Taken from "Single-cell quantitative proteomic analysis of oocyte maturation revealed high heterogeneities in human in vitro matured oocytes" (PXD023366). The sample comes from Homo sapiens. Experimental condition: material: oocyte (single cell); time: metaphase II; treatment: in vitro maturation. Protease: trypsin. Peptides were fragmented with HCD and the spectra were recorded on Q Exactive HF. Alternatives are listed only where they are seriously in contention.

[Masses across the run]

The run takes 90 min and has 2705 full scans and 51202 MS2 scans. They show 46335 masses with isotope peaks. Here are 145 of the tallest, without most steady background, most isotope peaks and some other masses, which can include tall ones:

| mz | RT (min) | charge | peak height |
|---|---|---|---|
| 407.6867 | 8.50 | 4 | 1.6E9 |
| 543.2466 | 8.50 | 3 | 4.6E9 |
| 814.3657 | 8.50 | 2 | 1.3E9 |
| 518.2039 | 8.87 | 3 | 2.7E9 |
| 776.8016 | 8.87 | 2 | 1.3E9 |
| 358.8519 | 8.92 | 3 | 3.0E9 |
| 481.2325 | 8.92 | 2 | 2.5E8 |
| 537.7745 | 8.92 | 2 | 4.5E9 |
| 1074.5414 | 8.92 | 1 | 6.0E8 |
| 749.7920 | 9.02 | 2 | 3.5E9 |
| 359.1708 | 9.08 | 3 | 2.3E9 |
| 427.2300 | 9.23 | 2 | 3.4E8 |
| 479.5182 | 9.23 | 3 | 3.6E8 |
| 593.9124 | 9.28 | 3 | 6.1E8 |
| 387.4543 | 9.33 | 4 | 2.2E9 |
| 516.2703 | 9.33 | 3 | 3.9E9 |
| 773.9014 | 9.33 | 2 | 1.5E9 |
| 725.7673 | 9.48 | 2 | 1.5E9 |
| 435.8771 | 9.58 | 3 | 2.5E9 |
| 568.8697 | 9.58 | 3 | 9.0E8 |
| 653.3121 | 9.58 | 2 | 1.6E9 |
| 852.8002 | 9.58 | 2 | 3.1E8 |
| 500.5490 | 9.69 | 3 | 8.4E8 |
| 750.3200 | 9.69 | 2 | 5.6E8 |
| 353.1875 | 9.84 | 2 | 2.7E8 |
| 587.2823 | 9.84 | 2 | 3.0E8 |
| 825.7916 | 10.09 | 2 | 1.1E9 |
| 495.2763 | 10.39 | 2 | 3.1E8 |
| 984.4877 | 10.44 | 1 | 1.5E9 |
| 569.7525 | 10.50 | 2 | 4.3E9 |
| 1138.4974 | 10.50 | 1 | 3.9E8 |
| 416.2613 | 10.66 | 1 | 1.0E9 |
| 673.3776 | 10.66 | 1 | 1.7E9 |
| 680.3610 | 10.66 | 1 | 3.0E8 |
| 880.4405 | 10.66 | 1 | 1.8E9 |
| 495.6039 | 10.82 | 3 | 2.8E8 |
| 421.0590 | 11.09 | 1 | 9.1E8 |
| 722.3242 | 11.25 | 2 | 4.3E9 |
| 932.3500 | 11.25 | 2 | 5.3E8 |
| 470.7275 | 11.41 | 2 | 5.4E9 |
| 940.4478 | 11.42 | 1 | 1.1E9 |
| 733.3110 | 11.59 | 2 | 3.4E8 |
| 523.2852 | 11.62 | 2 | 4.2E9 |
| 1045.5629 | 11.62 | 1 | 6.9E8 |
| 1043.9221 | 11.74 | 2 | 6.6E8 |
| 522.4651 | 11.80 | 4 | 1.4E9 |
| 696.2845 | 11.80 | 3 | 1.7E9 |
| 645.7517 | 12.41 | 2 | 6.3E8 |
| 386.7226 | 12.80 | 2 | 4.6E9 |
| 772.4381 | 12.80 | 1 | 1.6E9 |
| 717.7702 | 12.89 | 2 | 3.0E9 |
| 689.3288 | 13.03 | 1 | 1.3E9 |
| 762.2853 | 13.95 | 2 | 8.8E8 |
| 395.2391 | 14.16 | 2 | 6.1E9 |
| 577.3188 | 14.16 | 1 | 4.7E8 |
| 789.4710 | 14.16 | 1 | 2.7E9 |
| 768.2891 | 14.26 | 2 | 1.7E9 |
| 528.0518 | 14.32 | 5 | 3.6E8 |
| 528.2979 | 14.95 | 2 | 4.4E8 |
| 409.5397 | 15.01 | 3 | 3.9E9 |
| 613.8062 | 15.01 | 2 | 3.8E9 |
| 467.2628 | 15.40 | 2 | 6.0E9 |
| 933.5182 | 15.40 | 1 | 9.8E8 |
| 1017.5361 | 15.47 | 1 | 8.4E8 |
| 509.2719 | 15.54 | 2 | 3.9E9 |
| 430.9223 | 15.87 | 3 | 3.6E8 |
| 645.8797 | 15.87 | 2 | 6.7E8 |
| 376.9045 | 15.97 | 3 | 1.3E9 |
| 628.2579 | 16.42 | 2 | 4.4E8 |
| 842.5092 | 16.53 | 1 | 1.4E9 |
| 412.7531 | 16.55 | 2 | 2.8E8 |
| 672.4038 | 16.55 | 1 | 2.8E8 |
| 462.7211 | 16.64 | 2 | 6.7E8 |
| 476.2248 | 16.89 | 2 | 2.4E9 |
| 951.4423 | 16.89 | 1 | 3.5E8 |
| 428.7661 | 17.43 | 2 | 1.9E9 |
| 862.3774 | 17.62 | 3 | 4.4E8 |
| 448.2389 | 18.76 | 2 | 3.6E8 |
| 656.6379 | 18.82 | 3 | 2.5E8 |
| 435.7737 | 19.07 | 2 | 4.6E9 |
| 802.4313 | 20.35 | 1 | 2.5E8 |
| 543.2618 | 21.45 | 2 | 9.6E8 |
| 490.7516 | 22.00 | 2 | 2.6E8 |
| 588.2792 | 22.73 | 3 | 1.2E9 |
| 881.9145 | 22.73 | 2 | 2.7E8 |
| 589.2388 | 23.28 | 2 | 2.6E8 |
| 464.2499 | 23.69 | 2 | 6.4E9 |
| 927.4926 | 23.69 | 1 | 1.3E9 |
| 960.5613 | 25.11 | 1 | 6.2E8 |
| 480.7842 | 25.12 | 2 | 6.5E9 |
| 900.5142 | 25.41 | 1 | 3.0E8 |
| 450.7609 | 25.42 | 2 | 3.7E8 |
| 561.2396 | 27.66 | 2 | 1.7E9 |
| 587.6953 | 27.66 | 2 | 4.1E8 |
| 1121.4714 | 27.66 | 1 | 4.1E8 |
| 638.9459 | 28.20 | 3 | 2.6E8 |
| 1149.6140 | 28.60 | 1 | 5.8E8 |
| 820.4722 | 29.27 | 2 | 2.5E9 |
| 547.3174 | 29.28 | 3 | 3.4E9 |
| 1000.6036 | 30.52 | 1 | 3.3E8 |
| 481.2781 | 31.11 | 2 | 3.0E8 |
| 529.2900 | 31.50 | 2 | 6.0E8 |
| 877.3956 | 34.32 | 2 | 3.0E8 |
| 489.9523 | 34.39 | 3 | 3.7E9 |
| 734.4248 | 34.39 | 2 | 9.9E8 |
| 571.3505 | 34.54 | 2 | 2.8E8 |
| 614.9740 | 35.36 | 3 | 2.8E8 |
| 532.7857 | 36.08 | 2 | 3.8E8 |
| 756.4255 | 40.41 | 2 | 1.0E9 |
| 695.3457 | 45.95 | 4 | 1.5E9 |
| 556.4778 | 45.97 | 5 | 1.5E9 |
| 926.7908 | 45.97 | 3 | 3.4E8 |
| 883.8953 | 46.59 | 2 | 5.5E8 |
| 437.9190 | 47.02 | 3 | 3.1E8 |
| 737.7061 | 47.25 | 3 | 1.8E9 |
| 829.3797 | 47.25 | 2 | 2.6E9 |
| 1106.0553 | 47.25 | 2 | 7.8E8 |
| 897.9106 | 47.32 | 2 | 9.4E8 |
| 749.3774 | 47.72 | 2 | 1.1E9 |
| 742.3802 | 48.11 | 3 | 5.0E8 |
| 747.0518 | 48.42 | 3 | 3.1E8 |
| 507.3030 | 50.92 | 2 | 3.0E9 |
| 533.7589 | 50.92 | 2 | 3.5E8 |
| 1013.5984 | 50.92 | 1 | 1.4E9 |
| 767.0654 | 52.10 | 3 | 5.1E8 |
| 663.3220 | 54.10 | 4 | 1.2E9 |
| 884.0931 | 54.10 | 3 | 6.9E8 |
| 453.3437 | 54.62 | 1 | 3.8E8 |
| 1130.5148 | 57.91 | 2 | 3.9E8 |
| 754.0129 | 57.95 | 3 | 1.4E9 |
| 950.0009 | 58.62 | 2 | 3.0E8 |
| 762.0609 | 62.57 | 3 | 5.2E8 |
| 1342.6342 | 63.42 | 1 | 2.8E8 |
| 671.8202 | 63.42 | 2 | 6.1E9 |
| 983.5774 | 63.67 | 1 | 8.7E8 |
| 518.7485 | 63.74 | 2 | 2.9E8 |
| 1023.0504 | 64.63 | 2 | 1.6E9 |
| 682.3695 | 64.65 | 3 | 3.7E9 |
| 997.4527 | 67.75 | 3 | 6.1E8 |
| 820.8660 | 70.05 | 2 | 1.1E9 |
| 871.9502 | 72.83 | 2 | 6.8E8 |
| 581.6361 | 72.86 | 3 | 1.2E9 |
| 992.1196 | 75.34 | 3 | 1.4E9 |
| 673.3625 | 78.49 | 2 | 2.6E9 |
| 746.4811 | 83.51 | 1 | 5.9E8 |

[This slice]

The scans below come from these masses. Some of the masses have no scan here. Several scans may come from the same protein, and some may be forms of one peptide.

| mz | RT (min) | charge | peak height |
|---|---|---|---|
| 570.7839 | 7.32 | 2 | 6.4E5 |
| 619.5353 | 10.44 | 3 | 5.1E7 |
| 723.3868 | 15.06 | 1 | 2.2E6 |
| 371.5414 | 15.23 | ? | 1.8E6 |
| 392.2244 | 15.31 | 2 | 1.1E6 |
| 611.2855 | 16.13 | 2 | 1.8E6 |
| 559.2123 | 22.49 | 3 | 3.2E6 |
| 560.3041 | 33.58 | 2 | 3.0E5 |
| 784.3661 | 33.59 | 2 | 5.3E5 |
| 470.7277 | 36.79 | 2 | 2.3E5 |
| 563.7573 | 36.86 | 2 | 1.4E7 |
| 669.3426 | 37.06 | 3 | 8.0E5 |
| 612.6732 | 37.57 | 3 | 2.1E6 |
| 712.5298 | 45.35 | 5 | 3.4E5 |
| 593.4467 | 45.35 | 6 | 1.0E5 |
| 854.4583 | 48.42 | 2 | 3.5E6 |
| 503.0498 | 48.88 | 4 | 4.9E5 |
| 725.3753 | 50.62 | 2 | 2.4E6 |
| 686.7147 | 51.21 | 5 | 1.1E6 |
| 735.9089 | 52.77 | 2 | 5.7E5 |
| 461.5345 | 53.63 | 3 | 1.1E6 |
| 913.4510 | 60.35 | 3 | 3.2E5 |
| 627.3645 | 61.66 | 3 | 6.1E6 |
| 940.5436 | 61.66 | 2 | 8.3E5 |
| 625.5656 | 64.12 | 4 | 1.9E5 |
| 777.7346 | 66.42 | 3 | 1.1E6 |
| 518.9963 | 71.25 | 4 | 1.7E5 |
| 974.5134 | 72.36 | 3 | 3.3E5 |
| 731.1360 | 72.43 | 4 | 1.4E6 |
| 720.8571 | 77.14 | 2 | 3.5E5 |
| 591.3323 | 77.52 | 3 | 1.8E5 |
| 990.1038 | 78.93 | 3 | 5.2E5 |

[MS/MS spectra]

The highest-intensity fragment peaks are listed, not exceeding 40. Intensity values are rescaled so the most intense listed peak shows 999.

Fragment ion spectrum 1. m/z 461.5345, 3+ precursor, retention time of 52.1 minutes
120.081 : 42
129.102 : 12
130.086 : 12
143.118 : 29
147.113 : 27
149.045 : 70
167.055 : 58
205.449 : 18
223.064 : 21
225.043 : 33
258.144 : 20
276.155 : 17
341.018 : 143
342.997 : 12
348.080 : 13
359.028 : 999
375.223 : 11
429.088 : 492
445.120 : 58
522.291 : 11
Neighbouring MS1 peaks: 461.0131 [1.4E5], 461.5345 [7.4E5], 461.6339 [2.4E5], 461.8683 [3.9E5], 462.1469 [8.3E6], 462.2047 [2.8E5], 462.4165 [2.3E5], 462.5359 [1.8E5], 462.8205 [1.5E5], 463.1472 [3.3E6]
Fragment ions: -
Putative peptide: not identified

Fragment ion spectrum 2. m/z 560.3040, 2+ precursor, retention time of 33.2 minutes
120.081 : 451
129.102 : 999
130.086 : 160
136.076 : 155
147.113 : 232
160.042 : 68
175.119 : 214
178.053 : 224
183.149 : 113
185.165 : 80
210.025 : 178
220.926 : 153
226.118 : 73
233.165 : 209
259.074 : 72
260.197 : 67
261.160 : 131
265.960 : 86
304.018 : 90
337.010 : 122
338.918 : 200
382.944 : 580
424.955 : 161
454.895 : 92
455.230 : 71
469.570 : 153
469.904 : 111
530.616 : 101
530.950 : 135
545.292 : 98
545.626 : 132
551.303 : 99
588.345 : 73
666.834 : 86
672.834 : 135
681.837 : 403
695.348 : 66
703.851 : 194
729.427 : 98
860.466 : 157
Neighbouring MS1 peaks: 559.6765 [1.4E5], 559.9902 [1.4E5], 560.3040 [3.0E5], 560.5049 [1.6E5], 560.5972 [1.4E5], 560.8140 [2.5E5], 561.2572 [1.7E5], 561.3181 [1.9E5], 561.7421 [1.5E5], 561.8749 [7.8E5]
Fragment ions: 129.102 is y1-H2O, 130.086 is y1-NH3, 147.113 is y1, 259.074 is b2-NH3, 260.197 is y2, 551.303 is prec-H2O(2+)
Putative peptide: QM(ox)TLQLELK
Est. probability: 0.90
Other possibilities: none close
From: NACHT, LRR and PYD domains-containing protein 4 (NLRP4, Q96MN2)

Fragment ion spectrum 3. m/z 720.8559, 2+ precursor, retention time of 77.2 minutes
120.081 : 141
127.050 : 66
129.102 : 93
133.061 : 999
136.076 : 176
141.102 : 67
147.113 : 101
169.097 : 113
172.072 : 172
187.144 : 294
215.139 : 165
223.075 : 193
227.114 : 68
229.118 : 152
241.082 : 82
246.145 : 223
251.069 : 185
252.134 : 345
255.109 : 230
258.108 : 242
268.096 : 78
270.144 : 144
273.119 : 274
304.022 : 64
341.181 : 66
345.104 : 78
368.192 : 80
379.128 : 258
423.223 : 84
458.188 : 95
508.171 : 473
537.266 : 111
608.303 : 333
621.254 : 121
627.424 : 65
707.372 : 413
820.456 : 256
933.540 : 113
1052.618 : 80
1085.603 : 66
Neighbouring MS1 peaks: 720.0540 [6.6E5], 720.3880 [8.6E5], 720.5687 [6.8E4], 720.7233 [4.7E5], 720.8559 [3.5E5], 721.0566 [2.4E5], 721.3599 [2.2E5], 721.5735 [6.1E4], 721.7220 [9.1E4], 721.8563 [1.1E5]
Fragment ions: 120.081 is immonium F, 129.102 is y1-H2O, 147.113 is y1, 223.075 is a2, 251.069 is b2, 379.128 is b3, 423.223 is y3, 508.171 is b4, 537.266 is y4, 608.303 is y5, 621.254 is b5, 707.372 is y6, 820.456 is y7, 933.540 is y8
Putative peptide: C(triox)VQELLVANFEK
Est. probability: 0.85
Other possibilities: none close
From: NACHT, LRR and PYD domains-containing protein 4 (NLRP4, Q96MN2)

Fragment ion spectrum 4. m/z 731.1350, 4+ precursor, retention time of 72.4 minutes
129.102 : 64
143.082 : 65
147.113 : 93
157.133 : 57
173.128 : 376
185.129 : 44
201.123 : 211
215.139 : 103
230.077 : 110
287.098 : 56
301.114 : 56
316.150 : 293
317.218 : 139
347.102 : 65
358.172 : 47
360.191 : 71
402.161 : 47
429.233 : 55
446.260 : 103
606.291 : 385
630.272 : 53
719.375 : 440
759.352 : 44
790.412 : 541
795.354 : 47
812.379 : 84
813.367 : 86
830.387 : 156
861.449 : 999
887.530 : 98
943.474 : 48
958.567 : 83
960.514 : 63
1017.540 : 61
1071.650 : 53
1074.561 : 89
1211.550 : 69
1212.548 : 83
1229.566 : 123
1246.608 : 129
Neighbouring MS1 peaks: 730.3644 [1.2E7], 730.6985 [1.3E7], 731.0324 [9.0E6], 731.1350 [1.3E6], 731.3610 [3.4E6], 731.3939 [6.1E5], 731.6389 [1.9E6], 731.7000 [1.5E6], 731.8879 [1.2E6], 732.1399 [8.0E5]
Fragment ions: 129.102 is y1-H2O, 147.113 is y1, 215.139 is a2, 887.530 is y8, 958.567 is y9, 1071.650 is y10
Putative peptide: ELALVNC(cam)HLSPIDC(cam)EVLAGLLTNNKK
Est. probability: 0.60
Other possibilities: none close
From: NACHT, LRR and PYD domains-containing protein 4 (NLRP4, Q96MN2), if the peptide is right
Looks chimeric with: SLDLTDNALGDGGVAALC(cam)EGLK (3+), giving 201.123 is b2, 316.150 is b3, 317.218 is y3, 429.233 is b4, 446.260 is y4, 606.291 is y5, 719.375 is y6, 759.352 is b7, 790.412 is y7, 830.387 is b8, 861.449 is y8, 943.474 is b9, 960.514 is y9, 1017.540 is y10, 1074.561 is y11, 1229.566 is b13, 1246.608 is y13

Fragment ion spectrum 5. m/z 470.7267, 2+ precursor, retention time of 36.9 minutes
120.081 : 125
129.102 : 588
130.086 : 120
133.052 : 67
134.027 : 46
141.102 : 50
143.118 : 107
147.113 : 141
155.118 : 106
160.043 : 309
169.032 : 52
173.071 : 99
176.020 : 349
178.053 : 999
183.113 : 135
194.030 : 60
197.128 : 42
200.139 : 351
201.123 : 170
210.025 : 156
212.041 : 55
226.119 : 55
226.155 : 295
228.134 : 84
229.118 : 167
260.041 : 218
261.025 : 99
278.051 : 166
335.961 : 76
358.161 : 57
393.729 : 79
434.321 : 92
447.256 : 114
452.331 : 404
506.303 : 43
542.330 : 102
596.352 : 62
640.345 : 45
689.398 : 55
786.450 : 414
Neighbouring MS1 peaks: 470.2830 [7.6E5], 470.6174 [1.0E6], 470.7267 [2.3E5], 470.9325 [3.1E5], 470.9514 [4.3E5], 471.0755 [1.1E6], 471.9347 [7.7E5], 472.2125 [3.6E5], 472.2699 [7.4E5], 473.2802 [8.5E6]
Fragment ions: 120.081 is immonium F, 129.102 is y1-H2O, 130.086 is y1-NH3, 147.113 is y1, 200.139 is y2-H2O, 201.123 is y2-NH3
Putative peptide: DPDTFFAK
Est. probability: 0.55
Other possibilities: none close
From: Afamin (AFM, P43652), if the peptide is right

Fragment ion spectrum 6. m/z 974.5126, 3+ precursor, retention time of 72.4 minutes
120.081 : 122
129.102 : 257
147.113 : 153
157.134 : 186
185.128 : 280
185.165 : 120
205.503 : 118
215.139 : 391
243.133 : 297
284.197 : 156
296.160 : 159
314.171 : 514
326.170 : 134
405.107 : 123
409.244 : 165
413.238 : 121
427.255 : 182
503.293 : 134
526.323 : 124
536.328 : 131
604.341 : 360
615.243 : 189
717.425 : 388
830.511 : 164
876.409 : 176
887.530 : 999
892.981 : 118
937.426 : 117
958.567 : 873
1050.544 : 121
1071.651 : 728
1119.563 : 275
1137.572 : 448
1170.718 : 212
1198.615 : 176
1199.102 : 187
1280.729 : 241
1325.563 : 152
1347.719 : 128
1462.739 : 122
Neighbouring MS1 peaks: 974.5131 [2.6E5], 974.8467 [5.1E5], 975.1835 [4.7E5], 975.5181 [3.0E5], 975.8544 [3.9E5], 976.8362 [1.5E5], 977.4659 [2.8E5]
Fragment ions: 129.102 is y1-H2O, 147.113 is y1, 157.134 is internal LA-CO, 185.128 is internal LA, 215.139 is a2, 243.133 is b2, 284.197 is internal ALV, 296.160 is b3-H2O, 314.171 is b3, 326.170 is internal PID, 405.107 is internal DC(cam)E, 409.244 is b4-H2O, 413.238 is internal EVLA, 427.255 is b4, 503.293 is y4, 526.323 is b5, 536.328 is y10(2+), 604.341 is y5, 615.243 is internal PIDC(cam)E, 717.425 is y6, 830.511 is y7, 876.409 is b15(2+), 887.530 is y8, 892.981 is y16(2+), 958.567 is y9, 1050.544 is b9, 1071.651 is y10, 1119.563 is b10-H2O, 1137.572 is b10, 1170.718 is y11, 1198.615 is y21(2+), 1347.719 is b12, 1462.739 is b13
Putative peptide: ELALVNC(cam)HLSPIDC(cam)EVLAGLLTNNKK
Est. probability: 0.99
Other possibilities: none close
From: NACHT, LRR and PYD domains-containing protein 4 (NLRP4, Q96MN2)

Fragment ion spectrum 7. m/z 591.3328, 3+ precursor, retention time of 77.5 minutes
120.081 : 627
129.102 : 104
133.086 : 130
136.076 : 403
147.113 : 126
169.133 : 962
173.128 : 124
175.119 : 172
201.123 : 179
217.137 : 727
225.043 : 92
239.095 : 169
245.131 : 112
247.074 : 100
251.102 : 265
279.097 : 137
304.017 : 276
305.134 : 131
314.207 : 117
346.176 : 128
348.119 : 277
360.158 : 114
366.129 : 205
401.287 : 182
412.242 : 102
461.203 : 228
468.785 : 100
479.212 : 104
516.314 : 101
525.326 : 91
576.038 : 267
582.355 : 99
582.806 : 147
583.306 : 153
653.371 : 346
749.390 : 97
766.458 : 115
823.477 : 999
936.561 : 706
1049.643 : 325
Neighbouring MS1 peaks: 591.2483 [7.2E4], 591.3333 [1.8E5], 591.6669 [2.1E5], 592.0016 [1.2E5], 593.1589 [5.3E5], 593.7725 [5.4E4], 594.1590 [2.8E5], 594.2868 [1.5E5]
Fragment ions: 136.076 is immonium Y, 173.128 is internal SL-CO, 175.119 is y1, 201.123 is internal SL, 217.137 is a2, 245.131 is b2, 247.074 is internal MD, 251.102 is internal YS, 279.097 is internal DY, 314.207 is internal SLL, 348.119 is internal DYS-H2O, 360.158 is b3, 366.129 is internal DYS, 401.287 is y3, 412.242 is y7(2+), 468.785 is y8(2+), 479.212 is internal DYSL, 516.314 is y4, 525.326 is y9(2+), 653.371 is y5, 766.458 is y6, 823.477 is y7, 936.561 is y8, 1049.643 is y9
Putative peptide: IMDYSLLLGIHDIIR
Est. probability: 0.99
Other possibilities: none close
From: Phosphatidylinositol 5-phosphate 4-kinase type-2 gamma (PIP4K2C, Q8TBX8)

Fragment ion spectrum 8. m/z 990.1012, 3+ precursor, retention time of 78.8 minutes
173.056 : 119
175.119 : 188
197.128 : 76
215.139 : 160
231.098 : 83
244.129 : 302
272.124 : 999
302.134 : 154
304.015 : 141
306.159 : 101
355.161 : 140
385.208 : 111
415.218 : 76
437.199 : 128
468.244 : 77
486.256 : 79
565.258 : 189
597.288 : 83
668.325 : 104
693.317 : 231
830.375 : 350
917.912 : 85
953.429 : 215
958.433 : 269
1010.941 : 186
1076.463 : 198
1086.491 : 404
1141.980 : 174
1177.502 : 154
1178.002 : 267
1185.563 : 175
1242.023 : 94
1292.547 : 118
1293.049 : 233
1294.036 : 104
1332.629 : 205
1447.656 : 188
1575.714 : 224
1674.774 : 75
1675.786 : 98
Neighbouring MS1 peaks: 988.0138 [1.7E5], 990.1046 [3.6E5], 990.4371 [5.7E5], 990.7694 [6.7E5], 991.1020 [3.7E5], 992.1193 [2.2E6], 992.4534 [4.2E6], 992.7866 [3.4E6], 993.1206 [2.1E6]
Fragment ions: 173.056 is b2, 175.119 is y1, 197.128 is internal LT-H2O, 215.139 is internal LT, 231.098 is internal TE, 244.129 is a3, 272.124 is b3, 302.134 is internal TEA, 306.159 is y2, 385.208 is b4, 415.218 is internal LTEA, 437.199 is y3, 468.244 is b5-H2O, 486.256 is b5, 565.258 is y4, 597.288 is b6-H2O, 668.325 is b7-H2O, 693.317 is y5, 830.375 is y6, 917.912 is y14(2+), 953.429 is y15(2+), 958.433 is y7, 1010.941 is y16(2+), 1076.463 is y17(2+), 1086.491 is y8, 1141.980 is y18(2+), 1177.502 is y19(2+), 1178.002 is y19(2+)+i, 1185.563 is y9, 1242.023 is y20(2+), 1292.547 is y21(2+), 1293.049 is y21(2+)+i, 1332.629 is y10, 1447.656 is y11, 1575.714 is y12, 1674.774 is y13, 1675.786 is y13+i
Putative peptide: DGVLTEAMMDAC(cam)VQDFVQQHQQMMR
Est. probability: 0.99
Other possibilities: none close
From: ATPase family AAA domain-containing protein 3C (ATAD3C, Q5T2N8)

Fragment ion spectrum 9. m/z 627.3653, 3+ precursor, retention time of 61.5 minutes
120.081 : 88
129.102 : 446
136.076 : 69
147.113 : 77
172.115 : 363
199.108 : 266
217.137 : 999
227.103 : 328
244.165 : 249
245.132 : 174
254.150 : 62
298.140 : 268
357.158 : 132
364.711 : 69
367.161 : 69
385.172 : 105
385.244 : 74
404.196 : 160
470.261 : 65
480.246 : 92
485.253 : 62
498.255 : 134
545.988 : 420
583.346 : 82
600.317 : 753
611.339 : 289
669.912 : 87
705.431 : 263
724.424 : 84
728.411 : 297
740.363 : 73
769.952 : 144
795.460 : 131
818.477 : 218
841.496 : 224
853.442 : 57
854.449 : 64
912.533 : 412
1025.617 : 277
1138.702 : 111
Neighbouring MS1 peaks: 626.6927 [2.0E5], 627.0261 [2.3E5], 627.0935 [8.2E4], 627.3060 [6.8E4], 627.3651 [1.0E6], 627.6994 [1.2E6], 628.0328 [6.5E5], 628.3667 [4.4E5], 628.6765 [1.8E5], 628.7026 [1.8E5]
Fragment ions: 129.102 is y1-H2O, 147.113 is y1, 199.108 is internal PE-CO, 217.137 is a2, 227.103 is internal PE, 244.165 is y2, 245.132 is b2, 298.140 is internal PEA, 357.158 is internal PVC(cam), 364.711 is y6(2+), 385.172 is internal PEAS, 385.244 is internal ASLL, 404.196 is y3, 485.253 is y4-H2O, 498.255 is internal PEASL, 545.988 is y15(3+), 600.317 is y5, 611.339 is internal PEASLL, 669.912 is y12(2+), 705.431 is y13(2+), 728.411 is y6, 769.952 is y14(2+), 818.477 is y15(2+), 841.496 is y7, 912.533 is y8, 1025.617 is y9, 1138.702 is y10
Putative peptide: MLPEASLLIAIKPVC(cam)PK
Est. probability: 0.99
Other possibilities: none close
From: NACHT, LRR and PYD domains-containing protein 4 (NLRP4, Q96MN2)

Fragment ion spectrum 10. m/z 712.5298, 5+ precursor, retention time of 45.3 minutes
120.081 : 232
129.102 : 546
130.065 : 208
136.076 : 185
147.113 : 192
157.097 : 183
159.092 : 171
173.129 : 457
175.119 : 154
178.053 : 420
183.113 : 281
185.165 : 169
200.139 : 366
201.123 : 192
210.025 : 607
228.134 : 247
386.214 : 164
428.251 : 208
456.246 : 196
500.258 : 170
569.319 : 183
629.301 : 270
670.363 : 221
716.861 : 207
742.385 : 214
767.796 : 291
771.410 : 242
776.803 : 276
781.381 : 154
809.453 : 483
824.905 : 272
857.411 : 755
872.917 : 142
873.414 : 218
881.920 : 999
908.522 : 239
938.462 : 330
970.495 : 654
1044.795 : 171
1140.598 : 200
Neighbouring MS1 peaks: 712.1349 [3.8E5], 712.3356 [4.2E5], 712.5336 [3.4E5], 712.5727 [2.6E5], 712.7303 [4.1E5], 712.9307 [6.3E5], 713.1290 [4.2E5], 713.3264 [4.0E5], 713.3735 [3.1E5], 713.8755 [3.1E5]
Fragment ions: 136.076 is immonium Y, 159.092 is immonium W, 175.119 is y1, 386.214 is y7(2+), 569.319 is y5, 670.363 is y6, 771.410 is y7
Putative peptide: KEDEHSSTSDYSLIC(cam)WHHIC(cam)SVLTTSGHLR with an M+3 precursor
Est. probability: 0.60
Other possibilities: none close
From: NACHT, LRR and PYD domains-containing protein 4 (NLRP4, Q96MN2), if the peptide is right

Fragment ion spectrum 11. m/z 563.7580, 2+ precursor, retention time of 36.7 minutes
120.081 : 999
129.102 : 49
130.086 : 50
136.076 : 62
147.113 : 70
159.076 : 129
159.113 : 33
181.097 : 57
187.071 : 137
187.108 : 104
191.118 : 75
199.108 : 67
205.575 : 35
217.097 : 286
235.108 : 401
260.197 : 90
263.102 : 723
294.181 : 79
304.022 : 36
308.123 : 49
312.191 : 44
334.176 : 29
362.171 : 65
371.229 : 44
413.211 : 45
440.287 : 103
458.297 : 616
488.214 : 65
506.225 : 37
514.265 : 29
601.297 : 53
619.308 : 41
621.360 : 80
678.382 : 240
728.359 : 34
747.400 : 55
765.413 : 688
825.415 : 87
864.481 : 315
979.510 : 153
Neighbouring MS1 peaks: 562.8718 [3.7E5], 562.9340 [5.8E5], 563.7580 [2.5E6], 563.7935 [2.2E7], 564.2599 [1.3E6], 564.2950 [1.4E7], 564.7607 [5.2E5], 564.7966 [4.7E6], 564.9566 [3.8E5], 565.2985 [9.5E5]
Fragment ions: 120.081 is immonium F, 129.102 is y1-H2O, 130.086 is y1-NH3, 147.113 is y1, 159.076 is a2, 187.071 is b2, 413.211 is y7(2+), 728.359 is y6, 825.415 is y7
Putative peptide: DADPDTFFAK
Est. probability: 0.90
Other possibilities: none close
From: Afamin (AFM, P43652)
Looks chimeric with: FDVSGYPTIK (2+), giving 260.197 is y2, 263.102 is b2, 362.171 is b3, 458.297 is y4, 506.225 is b5, 621.360 is y5, 678.382 is y6, 765.413 is y7, 864.481 is y8, 979.510 is y9

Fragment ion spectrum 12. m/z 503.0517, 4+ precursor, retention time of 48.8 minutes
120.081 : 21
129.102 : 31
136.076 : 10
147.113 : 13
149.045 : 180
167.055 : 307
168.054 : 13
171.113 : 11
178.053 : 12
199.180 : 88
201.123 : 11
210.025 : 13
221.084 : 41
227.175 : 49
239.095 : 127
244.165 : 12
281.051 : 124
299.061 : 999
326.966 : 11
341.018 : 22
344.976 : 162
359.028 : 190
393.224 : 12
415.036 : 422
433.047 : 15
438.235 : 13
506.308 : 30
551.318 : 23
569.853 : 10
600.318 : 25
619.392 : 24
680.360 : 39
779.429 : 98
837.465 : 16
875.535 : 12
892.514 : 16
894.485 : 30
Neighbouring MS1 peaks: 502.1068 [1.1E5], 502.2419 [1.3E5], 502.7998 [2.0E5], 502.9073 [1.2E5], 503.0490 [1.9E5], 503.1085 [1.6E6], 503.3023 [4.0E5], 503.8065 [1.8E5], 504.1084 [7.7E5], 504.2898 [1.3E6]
Fragment ions: 129.102 is y1-H2O, 147.113 is y1, 244.165 is y2, 569.853 is y10(2+), 600.318 is y5
Putative peptide: KMLPEASLLIAIKPVC(cam)PK with an M+1 precursor
Est. probability: 0.60
Other possibilities: none close
From: NACHT, LRR and PYD domains-containing protein 4 (NLRP4, Q96MN2), if the peptide is right

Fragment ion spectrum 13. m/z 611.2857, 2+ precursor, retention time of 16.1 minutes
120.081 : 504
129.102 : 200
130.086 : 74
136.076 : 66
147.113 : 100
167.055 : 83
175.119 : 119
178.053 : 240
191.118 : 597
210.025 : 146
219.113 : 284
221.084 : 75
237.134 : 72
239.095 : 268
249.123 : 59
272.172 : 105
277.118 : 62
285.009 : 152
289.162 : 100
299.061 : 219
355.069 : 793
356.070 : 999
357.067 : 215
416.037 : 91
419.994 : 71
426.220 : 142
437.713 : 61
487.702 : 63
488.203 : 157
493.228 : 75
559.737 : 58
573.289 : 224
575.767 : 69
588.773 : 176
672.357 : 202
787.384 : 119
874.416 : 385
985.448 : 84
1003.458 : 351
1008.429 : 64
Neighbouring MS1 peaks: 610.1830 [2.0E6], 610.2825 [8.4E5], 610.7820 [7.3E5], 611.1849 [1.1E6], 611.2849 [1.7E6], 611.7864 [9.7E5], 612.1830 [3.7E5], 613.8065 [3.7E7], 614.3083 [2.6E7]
Fragment ions: 120.081 is immonium F, 175.119 is y1, 191.118 is a2, 219.113 is b2, 249.123 is internal FE-CO, 277.118 is internal FE, 289.162 is y2, 426.220 is y3, 437.713 is y7(2+), 493.228 is y8-H2O(2+), 573.289 is y4, 575.767 is y9(2+), 672.357 is y5, 787.384 is y6, 874.416 is y7, 985.448 is y8-H2O, 1003.458 is y8
Putative peptide: AFESDVFHNR
Est. probability: 0.99
Other possibilities: none close
From: TRAF-type zinc finger domain-containing protein 1 (TRAFD1, O14545)

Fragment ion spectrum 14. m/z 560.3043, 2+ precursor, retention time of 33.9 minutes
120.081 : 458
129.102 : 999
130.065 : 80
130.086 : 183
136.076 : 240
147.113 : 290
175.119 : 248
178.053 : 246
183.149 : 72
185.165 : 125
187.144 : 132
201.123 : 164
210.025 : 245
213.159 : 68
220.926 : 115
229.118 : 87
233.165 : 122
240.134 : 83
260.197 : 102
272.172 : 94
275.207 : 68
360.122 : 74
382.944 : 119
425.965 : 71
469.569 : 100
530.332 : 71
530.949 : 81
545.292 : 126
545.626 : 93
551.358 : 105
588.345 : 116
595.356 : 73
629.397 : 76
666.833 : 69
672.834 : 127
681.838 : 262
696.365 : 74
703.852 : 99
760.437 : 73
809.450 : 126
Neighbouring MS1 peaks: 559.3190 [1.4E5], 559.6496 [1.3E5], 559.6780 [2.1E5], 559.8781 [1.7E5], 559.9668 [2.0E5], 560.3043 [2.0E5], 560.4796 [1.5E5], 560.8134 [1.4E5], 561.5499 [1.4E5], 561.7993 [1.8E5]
Fragment ions: 129.102 is y1-H2O, 130.086 is y1-NH3, 147.113 is y1, 260.197 is y2, 760.437 is y6
Putative peptide: KAC(cam)NC(cam)LLLK
Est. probability: 0.75
Other possibilities: none close

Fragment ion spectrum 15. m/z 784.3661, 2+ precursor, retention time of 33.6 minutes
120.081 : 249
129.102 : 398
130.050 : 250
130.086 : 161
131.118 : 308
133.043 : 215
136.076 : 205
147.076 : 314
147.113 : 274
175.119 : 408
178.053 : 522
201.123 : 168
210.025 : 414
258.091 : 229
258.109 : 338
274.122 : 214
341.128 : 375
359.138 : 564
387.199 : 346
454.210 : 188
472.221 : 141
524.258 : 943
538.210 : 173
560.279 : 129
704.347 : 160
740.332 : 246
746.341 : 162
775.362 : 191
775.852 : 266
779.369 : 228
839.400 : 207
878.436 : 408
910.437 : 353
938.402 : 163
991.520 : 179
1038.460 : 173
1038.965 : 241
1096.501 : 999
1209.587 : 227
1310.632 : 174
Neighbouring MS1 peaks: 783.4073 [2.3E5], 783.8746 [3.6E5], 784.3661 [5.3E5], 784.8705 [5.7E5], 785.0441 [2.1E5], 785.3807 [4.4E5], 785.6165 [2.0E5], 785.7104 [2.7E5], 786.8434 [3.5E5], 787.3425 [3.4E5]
Fragment ions: 133.043 is a1, 175.119 is y1, 201.123 is internal VT, 258.091 is b2, 258.109 is internal GEA, 341.128 is b3-H2O, 359.138 is b3, 387.199 is y3, 454.210 is b4-H2O, 472.221 is b4, 524.258 is y4, 704.347 is y13(2+), 740.332 is y6, 775.362 is prec-H2O(2+), 775.852 is prec-NH3(2+), 839.400 is y7, 910.437 is y8, 1096.501 is y10, 1209.587 is y11, 1310.632 is y12
Putative peptide: C(cam)PTLGEAVTDHPDR
Est. probability: 0.99
Other possibilities: none close
From: T-cell leukemia/lymphoma protein 1A (TCL1A, P56279)

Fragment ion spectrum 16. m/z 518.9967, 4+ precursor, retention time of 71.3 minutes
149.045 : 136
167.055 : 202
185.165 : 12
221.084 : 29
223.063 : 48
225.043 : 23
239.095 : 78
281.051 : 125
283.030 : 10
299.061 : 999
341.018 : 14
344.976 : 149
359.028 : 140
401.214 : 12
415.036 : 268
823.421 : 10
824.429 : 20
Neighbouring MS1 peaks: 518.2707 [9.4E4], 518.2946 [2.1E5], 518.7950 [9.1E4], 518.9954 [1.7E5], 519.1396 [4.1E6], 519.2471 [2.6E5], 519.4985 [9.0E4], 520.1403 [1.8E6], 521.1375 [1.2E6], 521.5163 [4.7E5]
Fragment ions: -
Putative peptide: none found

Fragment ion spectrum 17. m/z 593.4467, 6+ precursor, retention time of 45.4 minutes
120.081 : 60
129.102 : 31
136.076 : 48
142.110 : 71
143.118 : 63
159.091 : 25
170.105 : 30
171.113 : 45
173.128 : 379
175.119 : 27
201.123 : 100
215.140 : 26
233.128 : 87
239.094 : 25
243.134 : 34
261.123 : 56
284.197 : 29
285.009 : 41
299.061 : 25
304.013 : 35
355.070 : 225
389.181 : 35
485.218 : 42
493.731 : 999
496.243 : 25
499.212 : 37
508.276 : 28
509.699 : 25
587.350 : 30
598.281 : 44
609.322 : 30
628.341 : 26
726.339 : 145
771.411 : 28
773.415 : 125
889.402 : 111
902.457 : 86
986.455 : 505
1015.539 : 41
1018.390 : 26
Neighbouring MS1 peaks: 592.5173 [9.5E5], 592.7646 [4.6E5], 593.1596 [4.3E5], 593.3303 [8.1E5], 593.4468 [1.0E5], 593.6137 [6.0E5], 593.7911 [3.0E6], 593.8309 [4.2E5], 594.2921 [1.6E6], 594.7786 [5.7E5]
Fragment ions: 136.076 is immonium Y, 159.091 is immonium W, 175.119 is y1, 233.128 is y4-NH3(2+), 771.411 is y7, 902.457 is y15(2+)
Putative peptide: KEDEHSSTSDYSLIC(cam)WHHIC(cam)SVLTTSGHLR
Est. probability: 0.60
Other possibilities: none close
From: NACHT, LRR and PYD domains-containing protein 4 (NLRP4, Q96MN2), if the peptide is right

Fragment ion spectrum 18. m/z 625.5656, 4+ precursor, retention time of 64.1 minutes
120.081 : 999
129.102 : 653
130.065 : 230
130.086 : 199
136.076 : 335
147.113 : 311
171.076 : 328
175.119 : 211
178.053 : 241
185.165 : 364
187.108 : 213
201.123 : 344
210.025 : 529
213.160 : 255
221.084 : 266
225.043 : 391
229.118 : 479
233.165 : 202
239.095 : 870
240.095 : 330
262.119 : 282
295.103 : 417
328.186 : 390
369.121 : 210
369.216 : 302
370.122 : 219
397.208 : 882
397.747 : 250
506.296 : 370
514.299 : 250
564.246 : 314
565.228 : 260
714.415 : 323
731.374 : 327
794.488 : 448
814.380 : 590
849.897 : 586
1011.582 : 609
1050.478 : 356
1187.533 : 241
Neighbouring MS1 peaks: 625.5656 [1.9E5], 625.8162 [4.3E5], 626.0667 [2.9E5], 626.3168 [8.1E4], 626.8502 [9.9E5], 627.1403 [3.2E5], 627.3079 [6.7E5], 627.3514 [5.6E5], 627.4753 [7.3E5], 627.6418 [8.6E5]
Fragment ions: 120.081 is immonium F, 129.102 is y1-H2O, 130.086 is y1-NH3, 147.113 is y1, 201.123 is a2, 229.118 is b2, 328.186 is b3, 565.228 is y4, 814.380 is y14(2+), 849.897 is y15(2+), 1050.478 is y9, 1187.533 is y10
Putative peptide: LDVLFNVAGFVHHGTVLDC(cam)EEK
Est. probability: 0.90
Other possibilities: none close
From: Dehydrogenase/reductase SDR family member 6 (BDH2, Q9BUT1)

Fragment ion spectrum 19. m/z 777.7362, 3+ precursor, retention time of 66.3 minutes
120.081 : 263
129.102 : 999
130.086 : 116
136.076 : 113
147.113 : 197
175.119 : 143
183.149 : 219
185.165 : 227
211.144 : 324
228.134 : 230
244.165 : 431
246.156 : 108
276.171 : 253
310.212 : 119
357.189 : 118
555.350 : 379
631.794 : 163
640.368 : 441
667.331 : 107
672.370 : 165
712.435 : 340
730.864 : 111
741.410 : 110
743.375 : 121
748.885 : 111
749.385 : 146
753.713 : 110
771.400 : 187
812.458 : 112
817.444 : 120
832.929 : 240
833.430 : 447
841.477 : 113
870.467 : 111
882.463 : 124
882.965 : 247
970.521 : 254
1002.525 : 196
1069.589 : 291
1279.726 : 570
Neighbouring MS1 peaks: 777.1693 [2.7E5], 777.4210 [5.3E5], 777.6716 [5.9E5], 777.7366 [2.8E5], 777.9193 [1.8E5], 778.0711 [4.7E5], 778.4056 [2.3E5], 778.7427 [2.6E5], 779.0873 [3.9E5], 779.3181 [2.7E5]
Fragment ions: 175.119 is y1, 246.156 is y2, 357.189 is y3-H2O, 672.370 is y6
Putative peptide: LLSRPQDVLEGVVLSPSLEAR with an iron(III) ion in place of three protons (+52.911 Da) (unlocalised)
Est. probability: 0.35
Other possibilities: none close
From: ATPase family AAA domain-containing protein 3C (ATAD3C, Q5T2N8) (or a close relative), if the peptide is right

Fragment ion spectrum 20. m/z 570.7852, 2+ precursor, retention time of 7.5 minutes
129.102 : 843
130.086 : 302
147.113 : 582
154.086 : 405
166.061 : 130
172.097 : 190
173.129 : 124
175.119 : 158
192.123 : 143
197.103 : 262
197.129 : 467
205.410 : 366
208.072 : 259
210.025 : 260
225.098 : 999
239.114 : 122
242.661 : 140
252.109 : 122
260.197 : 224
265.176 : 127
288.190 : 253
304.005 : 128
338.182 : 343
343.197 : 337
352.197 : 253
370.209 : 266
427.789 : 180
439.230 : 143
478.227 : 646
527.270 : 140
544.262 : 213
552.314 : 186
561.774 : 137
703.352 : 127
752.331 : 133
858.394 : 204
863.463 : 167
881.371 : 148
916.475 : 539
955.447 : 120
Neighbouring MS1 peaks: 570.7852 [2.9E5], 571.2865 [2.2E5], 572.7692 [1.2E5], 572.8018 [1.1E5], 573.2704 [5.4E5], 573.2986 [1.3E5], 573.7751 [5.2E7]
Fragment ions: 129.102 is y1-H2O, 130.086 is y1-NH3, 147.113 is y1, 197.103 is a2, 225.098 is b2, 260.197 is y2, 527.270 is y9(2+), 752.331 is b7, 881.371 is b8, 916.475 is y8
Putative peptide: SHGQEVNELK
Est. probability: 0.99
Other possibilities: none close
From: Protein Spindly (SPDL1, Q96EA4)

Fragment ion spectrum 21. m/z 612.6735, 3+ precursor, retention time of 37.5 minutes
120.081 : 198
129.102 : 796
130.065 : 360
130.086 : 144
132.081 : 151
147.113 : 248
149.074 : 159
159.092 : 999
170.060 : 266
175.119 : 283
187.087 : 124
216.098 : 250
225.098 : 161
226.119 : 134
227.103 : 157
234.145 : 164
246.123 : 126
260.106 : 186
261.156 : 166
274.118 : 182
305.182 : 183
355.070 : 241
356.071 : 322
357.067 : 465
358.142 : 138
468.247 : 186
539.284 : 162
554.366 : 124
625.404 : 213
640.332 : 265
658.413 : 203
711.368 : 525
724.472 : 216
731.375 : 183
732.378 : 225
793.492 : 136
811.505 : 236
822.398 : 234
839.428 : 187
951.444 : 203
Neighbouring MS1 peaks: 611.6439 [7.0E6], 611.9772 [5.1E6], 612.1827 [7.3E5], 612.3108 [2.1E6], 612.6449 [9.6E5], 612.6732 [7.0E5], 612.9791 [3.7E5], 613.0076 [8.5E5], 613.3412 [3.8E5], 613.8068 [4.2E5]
Fragment ions: 129.102 is y1-H2O, 130.086 is y1-NH3, 147.113 is y1, 159.092 is immonium W, 234.145 is y2, 246.123 is internal SW-CO, 274.118 is internal SW, 305.182 is y3, 468.247 is y4, 539.284 is y5, 554.366 is b5, 625.404 is b6, 640.332 is y6, 711.368 is y7, 724.472 is b7, 793.492 is b8-H2O, 811.505 is b8, 822.398 is y8-NH3, 839.428 is y8
Putative peptide: KIAQLAVSWQATAYASK
Est. probability: 0.99
Other possibilities: none close
From: ATPase family AAA domain-containing protein 3C (ATAD3C, Q5T2N8)

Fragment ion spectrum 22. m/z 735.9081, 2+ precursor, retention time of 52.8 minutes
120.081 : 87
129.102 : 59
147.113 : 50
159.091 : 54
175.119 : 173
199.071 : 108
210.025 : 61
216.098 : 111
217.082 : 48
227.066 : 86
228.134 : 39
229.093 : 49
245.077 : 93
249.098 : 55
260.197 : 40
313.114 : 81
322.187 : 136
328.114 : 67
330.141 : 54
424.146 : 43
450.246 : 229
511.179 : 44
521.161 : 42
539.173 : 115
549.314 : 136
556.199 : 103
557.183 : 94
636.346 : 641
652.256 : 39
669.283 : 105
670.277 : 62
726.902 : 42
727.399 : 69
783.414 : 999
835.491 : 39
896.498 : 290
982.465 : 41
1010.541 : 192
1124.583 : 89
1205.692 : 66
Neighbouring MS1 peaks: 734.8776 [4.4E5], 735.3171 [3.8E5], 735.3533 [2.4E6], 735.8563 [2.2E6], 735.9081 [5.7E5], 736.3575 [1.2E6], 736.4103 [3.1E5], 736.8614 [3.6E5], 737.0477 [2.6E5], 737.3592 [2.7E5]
Fragment ions: 129.102 is y1-H2O, 147.113 is y1, 159.091 is immonium W, 249.098 is b2-NH3, 260.197 is y2, 726.902 is prec-H2O(2+), 727.399 is prec-NH3(2+), 835.491 is y7, 1205.692 is y10
Putative peptide: QHAWLPLTIEIK with a sodium ion in place of a proton (+21.982 Da); the site is not settled
Est. probability: 0.40
Other possibilities: none close
From: T-cell leukemia/lymphoma protein 1A (TCL1A, P56279), if the peptide is right

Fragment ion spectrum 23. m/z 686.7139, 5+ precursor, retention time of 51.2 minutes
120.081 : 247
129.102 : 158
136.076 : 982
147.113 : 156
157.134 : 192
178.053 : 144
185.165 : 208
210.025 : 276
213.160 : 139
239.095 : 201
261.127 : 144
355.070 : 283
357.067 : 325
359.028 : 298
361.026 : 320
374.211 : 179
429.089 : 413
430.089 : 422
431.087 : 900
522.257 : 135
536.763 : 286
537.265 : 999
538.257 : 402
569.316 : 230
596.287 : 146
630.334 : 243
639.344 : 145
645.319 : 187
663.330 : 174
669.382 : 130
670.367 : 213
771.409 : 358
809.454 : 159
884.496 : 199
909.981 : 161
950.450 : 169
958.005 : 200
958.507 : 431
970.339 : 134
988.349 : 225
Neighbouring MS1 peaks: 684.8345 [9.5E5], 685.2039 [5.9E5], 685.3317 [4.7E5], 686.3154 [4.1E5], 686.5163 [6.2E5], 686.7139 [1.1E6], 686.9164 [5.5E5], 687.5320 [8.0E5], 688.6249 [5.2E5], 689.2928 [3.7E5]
Fragment ions: 136.076 is immonium Y, 569.316 is y5, 670.367 is y6, 771.409 is y7, 884.496 is y8, 970.339 is b9-H2O, 988.349 is b9
Putative peptide: EDEHSSTSDYSLIC(cam)WHHIC(cam)SVLTTSGHLR with an M+2 precursor
Est. probability: 0.60
Other possibilities: none close
From: NACHT, LRR and PYD domains-containing protein 4 (NLRP4, Q96MN2), if the peptide is right

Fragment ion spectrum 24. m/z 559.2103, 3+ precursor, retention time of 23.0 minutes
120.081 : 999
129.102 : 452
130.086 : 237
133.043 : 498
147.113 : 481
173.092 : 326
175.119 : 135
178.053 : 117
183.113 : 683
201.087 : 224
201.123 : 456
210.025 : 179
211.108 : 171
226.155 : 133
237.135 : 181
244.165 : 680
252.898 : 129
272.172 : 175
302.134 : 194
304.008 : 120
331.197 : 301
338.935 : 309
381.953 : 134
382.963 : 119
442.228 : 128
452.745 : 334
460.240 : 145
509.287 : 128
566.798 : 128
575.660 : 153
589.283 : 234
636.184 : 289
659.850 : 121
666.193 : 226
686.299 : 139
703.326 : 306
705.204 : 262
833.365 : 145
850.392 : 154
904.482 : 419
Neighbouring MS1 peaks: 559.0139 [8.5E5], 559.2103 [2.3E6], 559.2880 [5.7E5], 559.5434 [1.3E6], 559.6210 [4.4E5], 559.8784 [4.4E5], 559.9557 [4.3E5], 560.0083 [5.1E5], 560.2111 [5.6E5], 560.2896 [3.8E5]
Fragment ions: 120.081 is immonium F, 129.102 is y1-H2O, 130.086 is y1-NH3, 133.043 is immonium C(cam), 147.113 is y1, 226.155 is y2-H2O, 244.165 is y2, 331.197 is y3, 442.228 is y4-H2O, 460.240 is y4, 589.283 is y5, 666.193 is b6, 686.299 is y6-NH3, 703.326 is y6, 833.365 is y7-NH3, 850.392 is y7
Putative peptide: AESPEVC(cam)FNEESPK with an iron(III) ion in place of three protons (+52.911 Da) (unlocalised)
Est. probability: 0.90
Other possibilities: none close
From: Afamin (AFM, P43652)

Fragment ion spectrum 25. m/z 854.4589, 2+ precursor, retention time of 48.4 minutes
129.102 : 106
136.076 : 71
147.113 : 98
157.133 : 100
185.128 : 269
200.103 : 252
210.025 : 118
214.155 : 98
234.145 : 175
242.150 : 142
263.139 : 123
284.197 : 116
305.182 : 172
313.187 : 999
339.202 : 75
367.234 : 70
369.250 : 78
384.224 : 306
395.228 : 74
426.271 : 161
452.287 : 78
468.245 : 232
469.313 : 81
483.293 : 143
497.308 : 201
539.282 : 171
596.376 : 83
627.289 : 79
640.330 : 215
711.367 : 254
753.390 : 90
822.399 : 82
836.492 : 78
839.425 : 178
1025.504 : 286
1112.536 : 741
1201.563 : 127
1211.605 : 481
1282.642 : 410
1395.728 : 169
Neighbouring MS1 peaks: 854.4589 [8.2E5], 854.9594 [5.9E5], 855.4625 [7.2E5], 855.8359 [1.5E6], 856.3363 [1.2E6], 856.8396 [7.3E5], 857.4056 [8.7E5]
Compared with scan 21, this peptide measures about 128.10 Da lighter. The peaks in common include that scan's y1, y2, y3, y4, y5, y6, y7 and y8. Shifted by that mass: that scan's b5 to 426.271 (b4 here), b6 to 497.308 (b5 here), b7 to 596.376 (b6 here).
Fragment ions: 129.102 is y1-H2O, 136.076 is immonium Y, 147.113 is y1, 157.133 is a2, 185.128 is b2, 200.103 is internal AQ, 214.155 is internal QL-CO, 234.145 is y2, 242.150 is internal QL, 284.197 is internal LAV, 305.182 is y3, 313.187 is b3, 384.224 is internal AQLA, 426.271 is b4, 468.245 is y4, 469.313 is a5, 497.308 is b5, 539.282 is y5, 596.376 is b6, 640.330 is y6, 711.367 is y7, 753.390 is y14-H2O(2+), 822.399 is y8-NH3, 839.425 is y8, 1025.504 is y9, 1112.536 is y10, 1211.605 is y11, 1282.642 is y12, 1395.728 is y13
Putative peptide: IAQLAVSWQATAYASK
Est. probability: 0.99
Other possibilities: none close
From: ATPase family AAA domain-containing protein 3C (ATAD3C, Q5T2N8) (or a close relative)

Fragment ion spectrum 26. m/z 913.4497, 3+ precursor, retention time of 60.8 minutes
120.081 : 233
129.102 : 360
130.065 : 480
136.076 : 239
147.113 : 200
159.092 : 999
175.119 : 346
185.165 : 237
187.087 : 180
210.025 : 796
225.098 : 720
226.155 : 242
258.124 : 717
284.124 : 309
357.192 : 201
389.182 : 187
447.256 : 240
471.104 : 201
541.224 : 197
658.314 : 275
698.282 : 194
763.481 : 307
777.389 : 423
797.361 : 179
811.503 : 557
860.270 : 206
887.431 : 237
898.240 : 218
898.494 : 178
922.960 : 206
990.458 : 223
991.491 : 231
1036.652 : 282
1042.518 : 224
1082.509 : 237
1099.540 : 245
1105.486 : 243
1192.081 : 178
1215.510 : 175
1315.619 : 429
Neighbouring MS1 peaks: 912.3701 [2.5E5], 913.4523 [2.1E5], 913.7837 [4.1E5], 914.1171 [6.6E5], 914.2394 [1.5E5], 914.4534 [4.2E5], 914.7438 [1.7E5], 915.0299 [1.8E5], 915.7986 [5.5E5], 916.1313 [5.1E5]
Fragment ions: 120.081 is immonium F, 159.092 is immonium W, 175.119 is y1, 658.314 is y11(2+), 990.458 is y8, 1082.509 is b9, 1105.486 is y9, 1315.619 is y11
Putative peptide: C(cam)VLTHSPTWIIDPIDGTC(cam)NFVHR
Est. probability: 0.60
Other possibilities: none close
From: Inositol monophosphatase 2 (IMPA2, O14732), if the peptide is right

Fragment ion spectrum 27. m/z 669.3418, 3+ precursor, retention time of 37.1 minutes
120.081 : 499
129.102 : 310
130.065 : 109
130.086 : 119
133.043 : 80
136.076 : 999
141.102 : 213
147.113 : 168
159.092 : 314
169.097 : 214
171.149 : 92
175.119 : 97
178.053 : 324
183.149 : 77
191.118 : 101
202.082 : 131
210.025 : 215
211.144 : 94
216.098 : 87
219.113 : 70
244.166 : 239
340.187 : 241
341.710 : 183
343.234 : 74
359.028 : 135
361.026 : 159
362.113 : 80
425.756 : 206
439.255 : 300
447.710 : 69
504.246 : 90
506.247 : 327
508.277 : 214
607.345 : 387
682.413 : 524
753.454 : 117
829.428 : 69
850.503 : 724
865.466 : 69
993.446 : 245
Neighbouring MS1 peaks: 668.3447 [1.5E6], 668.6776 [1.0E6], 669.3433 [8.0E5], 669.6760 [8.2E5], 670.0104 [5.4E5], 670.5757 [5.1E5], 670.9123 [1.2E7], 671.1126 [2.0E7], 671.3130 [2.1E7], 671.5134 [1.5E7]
Fragment ions: 120.081 is immonium F, 129.102 is y1-H2O, 130.086 is y1-NH3, 133.043 is immonium C(cam), 136.076 is immonium Y, 141.102 is internal PA-CO, 147.113 is y1, 169.097 is internal PA, 183.149 is internal PL-CO, 191.118 is internal FA-CO, 202.082 is b2, 211.144 is internal PL, 219.113 is internal FA, 244.166 is y2, 340.187 is internal PLE, 341.710 is y6(2+), 343.234 is y3, 362.113 is b3, 425.756 is y8(2+), 439.255 is internal PLEV, 504.246 is internal PSTFA, 508.277 is internal PAPLE, 607.345 is internal PAPLEV, 682.413 is y6, 753.454 is y7, 850.503 is y8, 993.446 is b9
Putative peptide: SNC(cam)KPSTFAYPAPLEVPK
Est. probability: 0.99
Other possibilities: none close
From: 26S proteasome non-ATPase regulatory subunit 1 (PSMD1, Q99460)

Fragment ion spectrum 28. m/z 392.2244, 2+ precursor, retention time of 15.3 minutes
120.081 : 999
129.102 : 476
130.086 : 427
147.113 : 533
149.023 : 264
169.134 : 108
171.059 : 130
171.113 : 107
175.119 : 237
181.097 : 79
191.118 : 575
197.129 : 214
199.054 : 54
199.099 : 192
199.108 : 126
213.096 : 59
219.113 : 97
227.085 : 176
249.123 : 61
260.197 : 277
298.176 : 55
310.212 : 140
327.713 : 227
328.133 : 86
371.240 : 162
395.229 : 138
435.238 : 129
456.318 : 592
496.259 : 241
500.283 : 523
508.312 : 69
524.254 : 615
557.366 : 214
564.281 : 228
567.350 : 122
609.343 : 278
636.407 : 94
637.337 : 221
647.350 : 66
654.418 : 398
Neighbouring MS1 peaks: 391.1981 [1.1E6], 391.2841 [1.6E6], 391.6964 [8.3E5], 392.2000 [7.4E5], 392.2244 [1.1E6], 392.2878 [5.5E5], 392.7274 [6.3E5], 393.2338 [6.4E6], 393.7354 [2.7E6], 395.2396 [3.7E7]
Fragment ions: -
Putative peptide: unassigned

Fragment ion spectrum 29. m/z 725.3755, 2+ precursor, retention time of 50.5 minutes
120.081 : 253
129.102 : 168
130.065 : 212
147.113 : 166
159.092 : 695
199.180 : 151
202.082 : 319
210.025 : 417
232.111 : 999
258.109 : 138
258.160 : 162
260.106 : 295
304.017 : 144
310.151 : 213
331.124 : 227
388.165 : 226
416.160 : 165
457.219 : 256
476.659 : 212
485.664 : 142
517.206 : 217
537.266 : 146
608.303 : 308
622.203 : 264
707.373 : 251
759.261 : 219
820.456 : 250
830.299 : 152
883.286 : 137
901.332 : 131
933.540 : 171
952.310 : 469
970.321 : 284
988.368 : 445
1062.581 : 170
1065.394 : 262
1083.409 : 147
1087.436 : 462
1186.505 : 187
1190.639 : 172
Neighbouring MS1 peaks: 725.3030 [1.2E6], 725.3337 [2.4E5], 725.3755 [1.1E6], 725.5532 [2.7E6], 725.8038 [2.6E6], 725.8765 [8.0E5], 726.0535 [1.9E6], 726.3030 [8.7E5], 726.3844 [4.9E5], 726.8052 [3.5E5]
Relative to scan 3, the neutral mass is about 9.04 Da heavier. Recurring here: that scan's y1, y4, y5, y6, y7 and y8. Shifted by that mass: that scan's b2 to 260.106, b3 to 388.165, b4 to 517.206.
Fragment ions: 120.081 is immonium F, 129.102 is y1-H2O, 147.113 is y1, 232.111 is a2, 260.106 is b2, 388.165 is b3, 517.206 is b4, 537.266 is y4, 608.303 is y5, 707.373 is y6, 820.456 is y7, 933.540 is y8, 1062.581 is y9, 1190.639 is y10
Putative peptide: C(cam)VQELLVANFEK
Est. probability: 0.99
Other possibilities: none close
From: NACHT, LRR and PYD domains-containing protein 4 (NLRP4, Q96MN2)

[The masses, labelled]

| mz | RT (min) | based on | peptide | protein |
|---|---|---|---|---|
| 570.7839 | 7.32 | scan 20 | SHGQEVNELK | SPDL1 |
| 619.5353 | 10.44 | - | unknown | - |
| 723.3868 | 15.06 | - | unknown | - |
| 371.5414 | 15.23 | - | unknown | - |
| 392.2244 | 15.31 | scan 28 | unknown | - |
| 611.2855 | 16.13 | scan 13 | AFESDVFHNR | TRAFD1 |
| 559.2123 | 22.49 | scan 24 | AESPEVC(cam)FNEESPK + an iron(III) ion in place of three protons (+52.911 Da) (site open) | AFM |
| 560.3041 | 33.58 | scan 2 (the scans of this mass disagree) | QM(ox)TLQLELK | NLRP4 |
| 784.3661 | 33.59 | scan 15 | C(cam)PTLGEAVTDHPDR | TCL1A |
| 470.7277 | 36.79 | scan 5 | DPDTFFAK (uncertain) | AFM, if the peptide is right |
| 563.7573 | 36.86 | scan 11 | DADPDTFFAK | AFM |
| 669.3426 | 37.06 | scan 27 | SNC(cam)KPSTFAYPAPLEVPK | PSMD1 |
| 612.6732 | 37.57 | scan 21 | KIAQLAVSWQATAYASK | ATAD3C |
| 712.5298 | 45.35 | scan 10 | KEDEHSSTSDYSLIC(cam)WHHIC(cam)SVLTTSGHLR with an M+3 precursor (uncertain) | NLRP4, if the peptide is right |
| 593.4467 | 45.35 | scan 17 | KEDEHSSTSDYSLIC(cam)WHHIC(cam)SVLTTSGHLR (uncertain) | NLRP4, if the peptide is right |
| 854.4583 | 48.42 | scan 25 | IAQLAVSWQATAYASK | ATAD3C (or a close relative) |
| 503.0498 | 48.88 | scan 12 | KMLPEASLLIAIKPVC(cam)PK with an M+1 precursor (uncertain) | NLRP4, if the peptide is right |
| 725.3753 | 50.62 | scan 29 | C(cam)VQELLVANFEK | NLRP4 |
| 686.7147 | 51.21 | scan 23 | EDEHSSTSDYSLIC(cam)WHHIC(cam)SVLTTSGHLR with an M+2 precursor (uncertain) | NLRP4, if the peptide is right |
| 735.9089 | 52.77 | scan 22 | QHAWLPLTIEIK with a sodium ion in place of a proton (+21.982 Da); the site is not settled (only a guess) | TCL1A, if the peptide is right |
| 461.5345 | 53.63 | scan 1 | unknown | - |
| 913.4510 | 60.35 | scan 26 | C(cam)VLTHSPTWIIDPIDGTC(cam)NFVHR (uncertain) | IMPA2, if the peptide is right |
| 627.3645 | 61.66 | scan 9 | MLPEASLLIAIKPVC(cam)PK | NLRP4 |
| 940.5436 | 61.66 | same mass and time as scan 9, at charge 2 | MLPEASLLIAIKPVC(cam)PK | NLRP4 |
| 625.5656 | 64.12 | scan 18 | LDVLFNVAGFVHHGTVLDC(cam)EEK | BDH2 |
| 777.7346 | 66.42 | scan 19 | LLSRPQDVLEGVVLSPSLEAR and an iron(III) ion in place of three protons (+52.911 Da), position not fixed by the fragments (only a guess) | ATAD3C (or a close relative), if the peptide is right |
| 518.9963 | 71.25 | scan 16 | unknown | - |
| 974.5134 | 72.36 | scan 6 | ELALVNC(cam)HLSPIDC(cam)EVLAGLLTNNKK | NLRP4 |
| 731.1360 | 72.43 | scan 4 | ELALVNC(cam)HLSPIDC(cam)EVLAGLLTNNKK (uncertain) | NLRP4, if the peptide is right |
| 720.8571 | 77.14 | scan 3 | C(triox)VQELLVANFEK | NLRP4 |
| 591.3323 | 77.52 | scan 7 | IMDYSLLLGIHDIIR | PIP4K2C |
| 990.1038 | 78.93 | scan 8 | DGVLTEAMMDAC(cam)VQDFVQQHQQMMR | ATAD3C |

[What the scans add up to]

- Scans 2, 3, 6, 9 and 29: 4 peptides of NACHT, LRR and PYD domains-containing protein 4 (NLRP4, Q96MN2). These scans cover residues 32-40, 269-285, 479-490 and 727-752 of its 994 residues. Scans 4, 10, 12, 17 and 23 may belong here too.
- Scans 8, 21 and 25: 3 peptides of ATPase family AAA domain-containing protein 3C (ATAD3C, Q5T2N8). These scans cover residues 354-395 of its 411 residues. 1 of the peptides could also come from a close relative. Scan 19 may belong here too.
- Scans 11 and 24: 2 peptides of Afamin (AFM, P43652). These scans cover residues 344-353 and 583-596 of its 599 residues. Scan 5 may belong here too.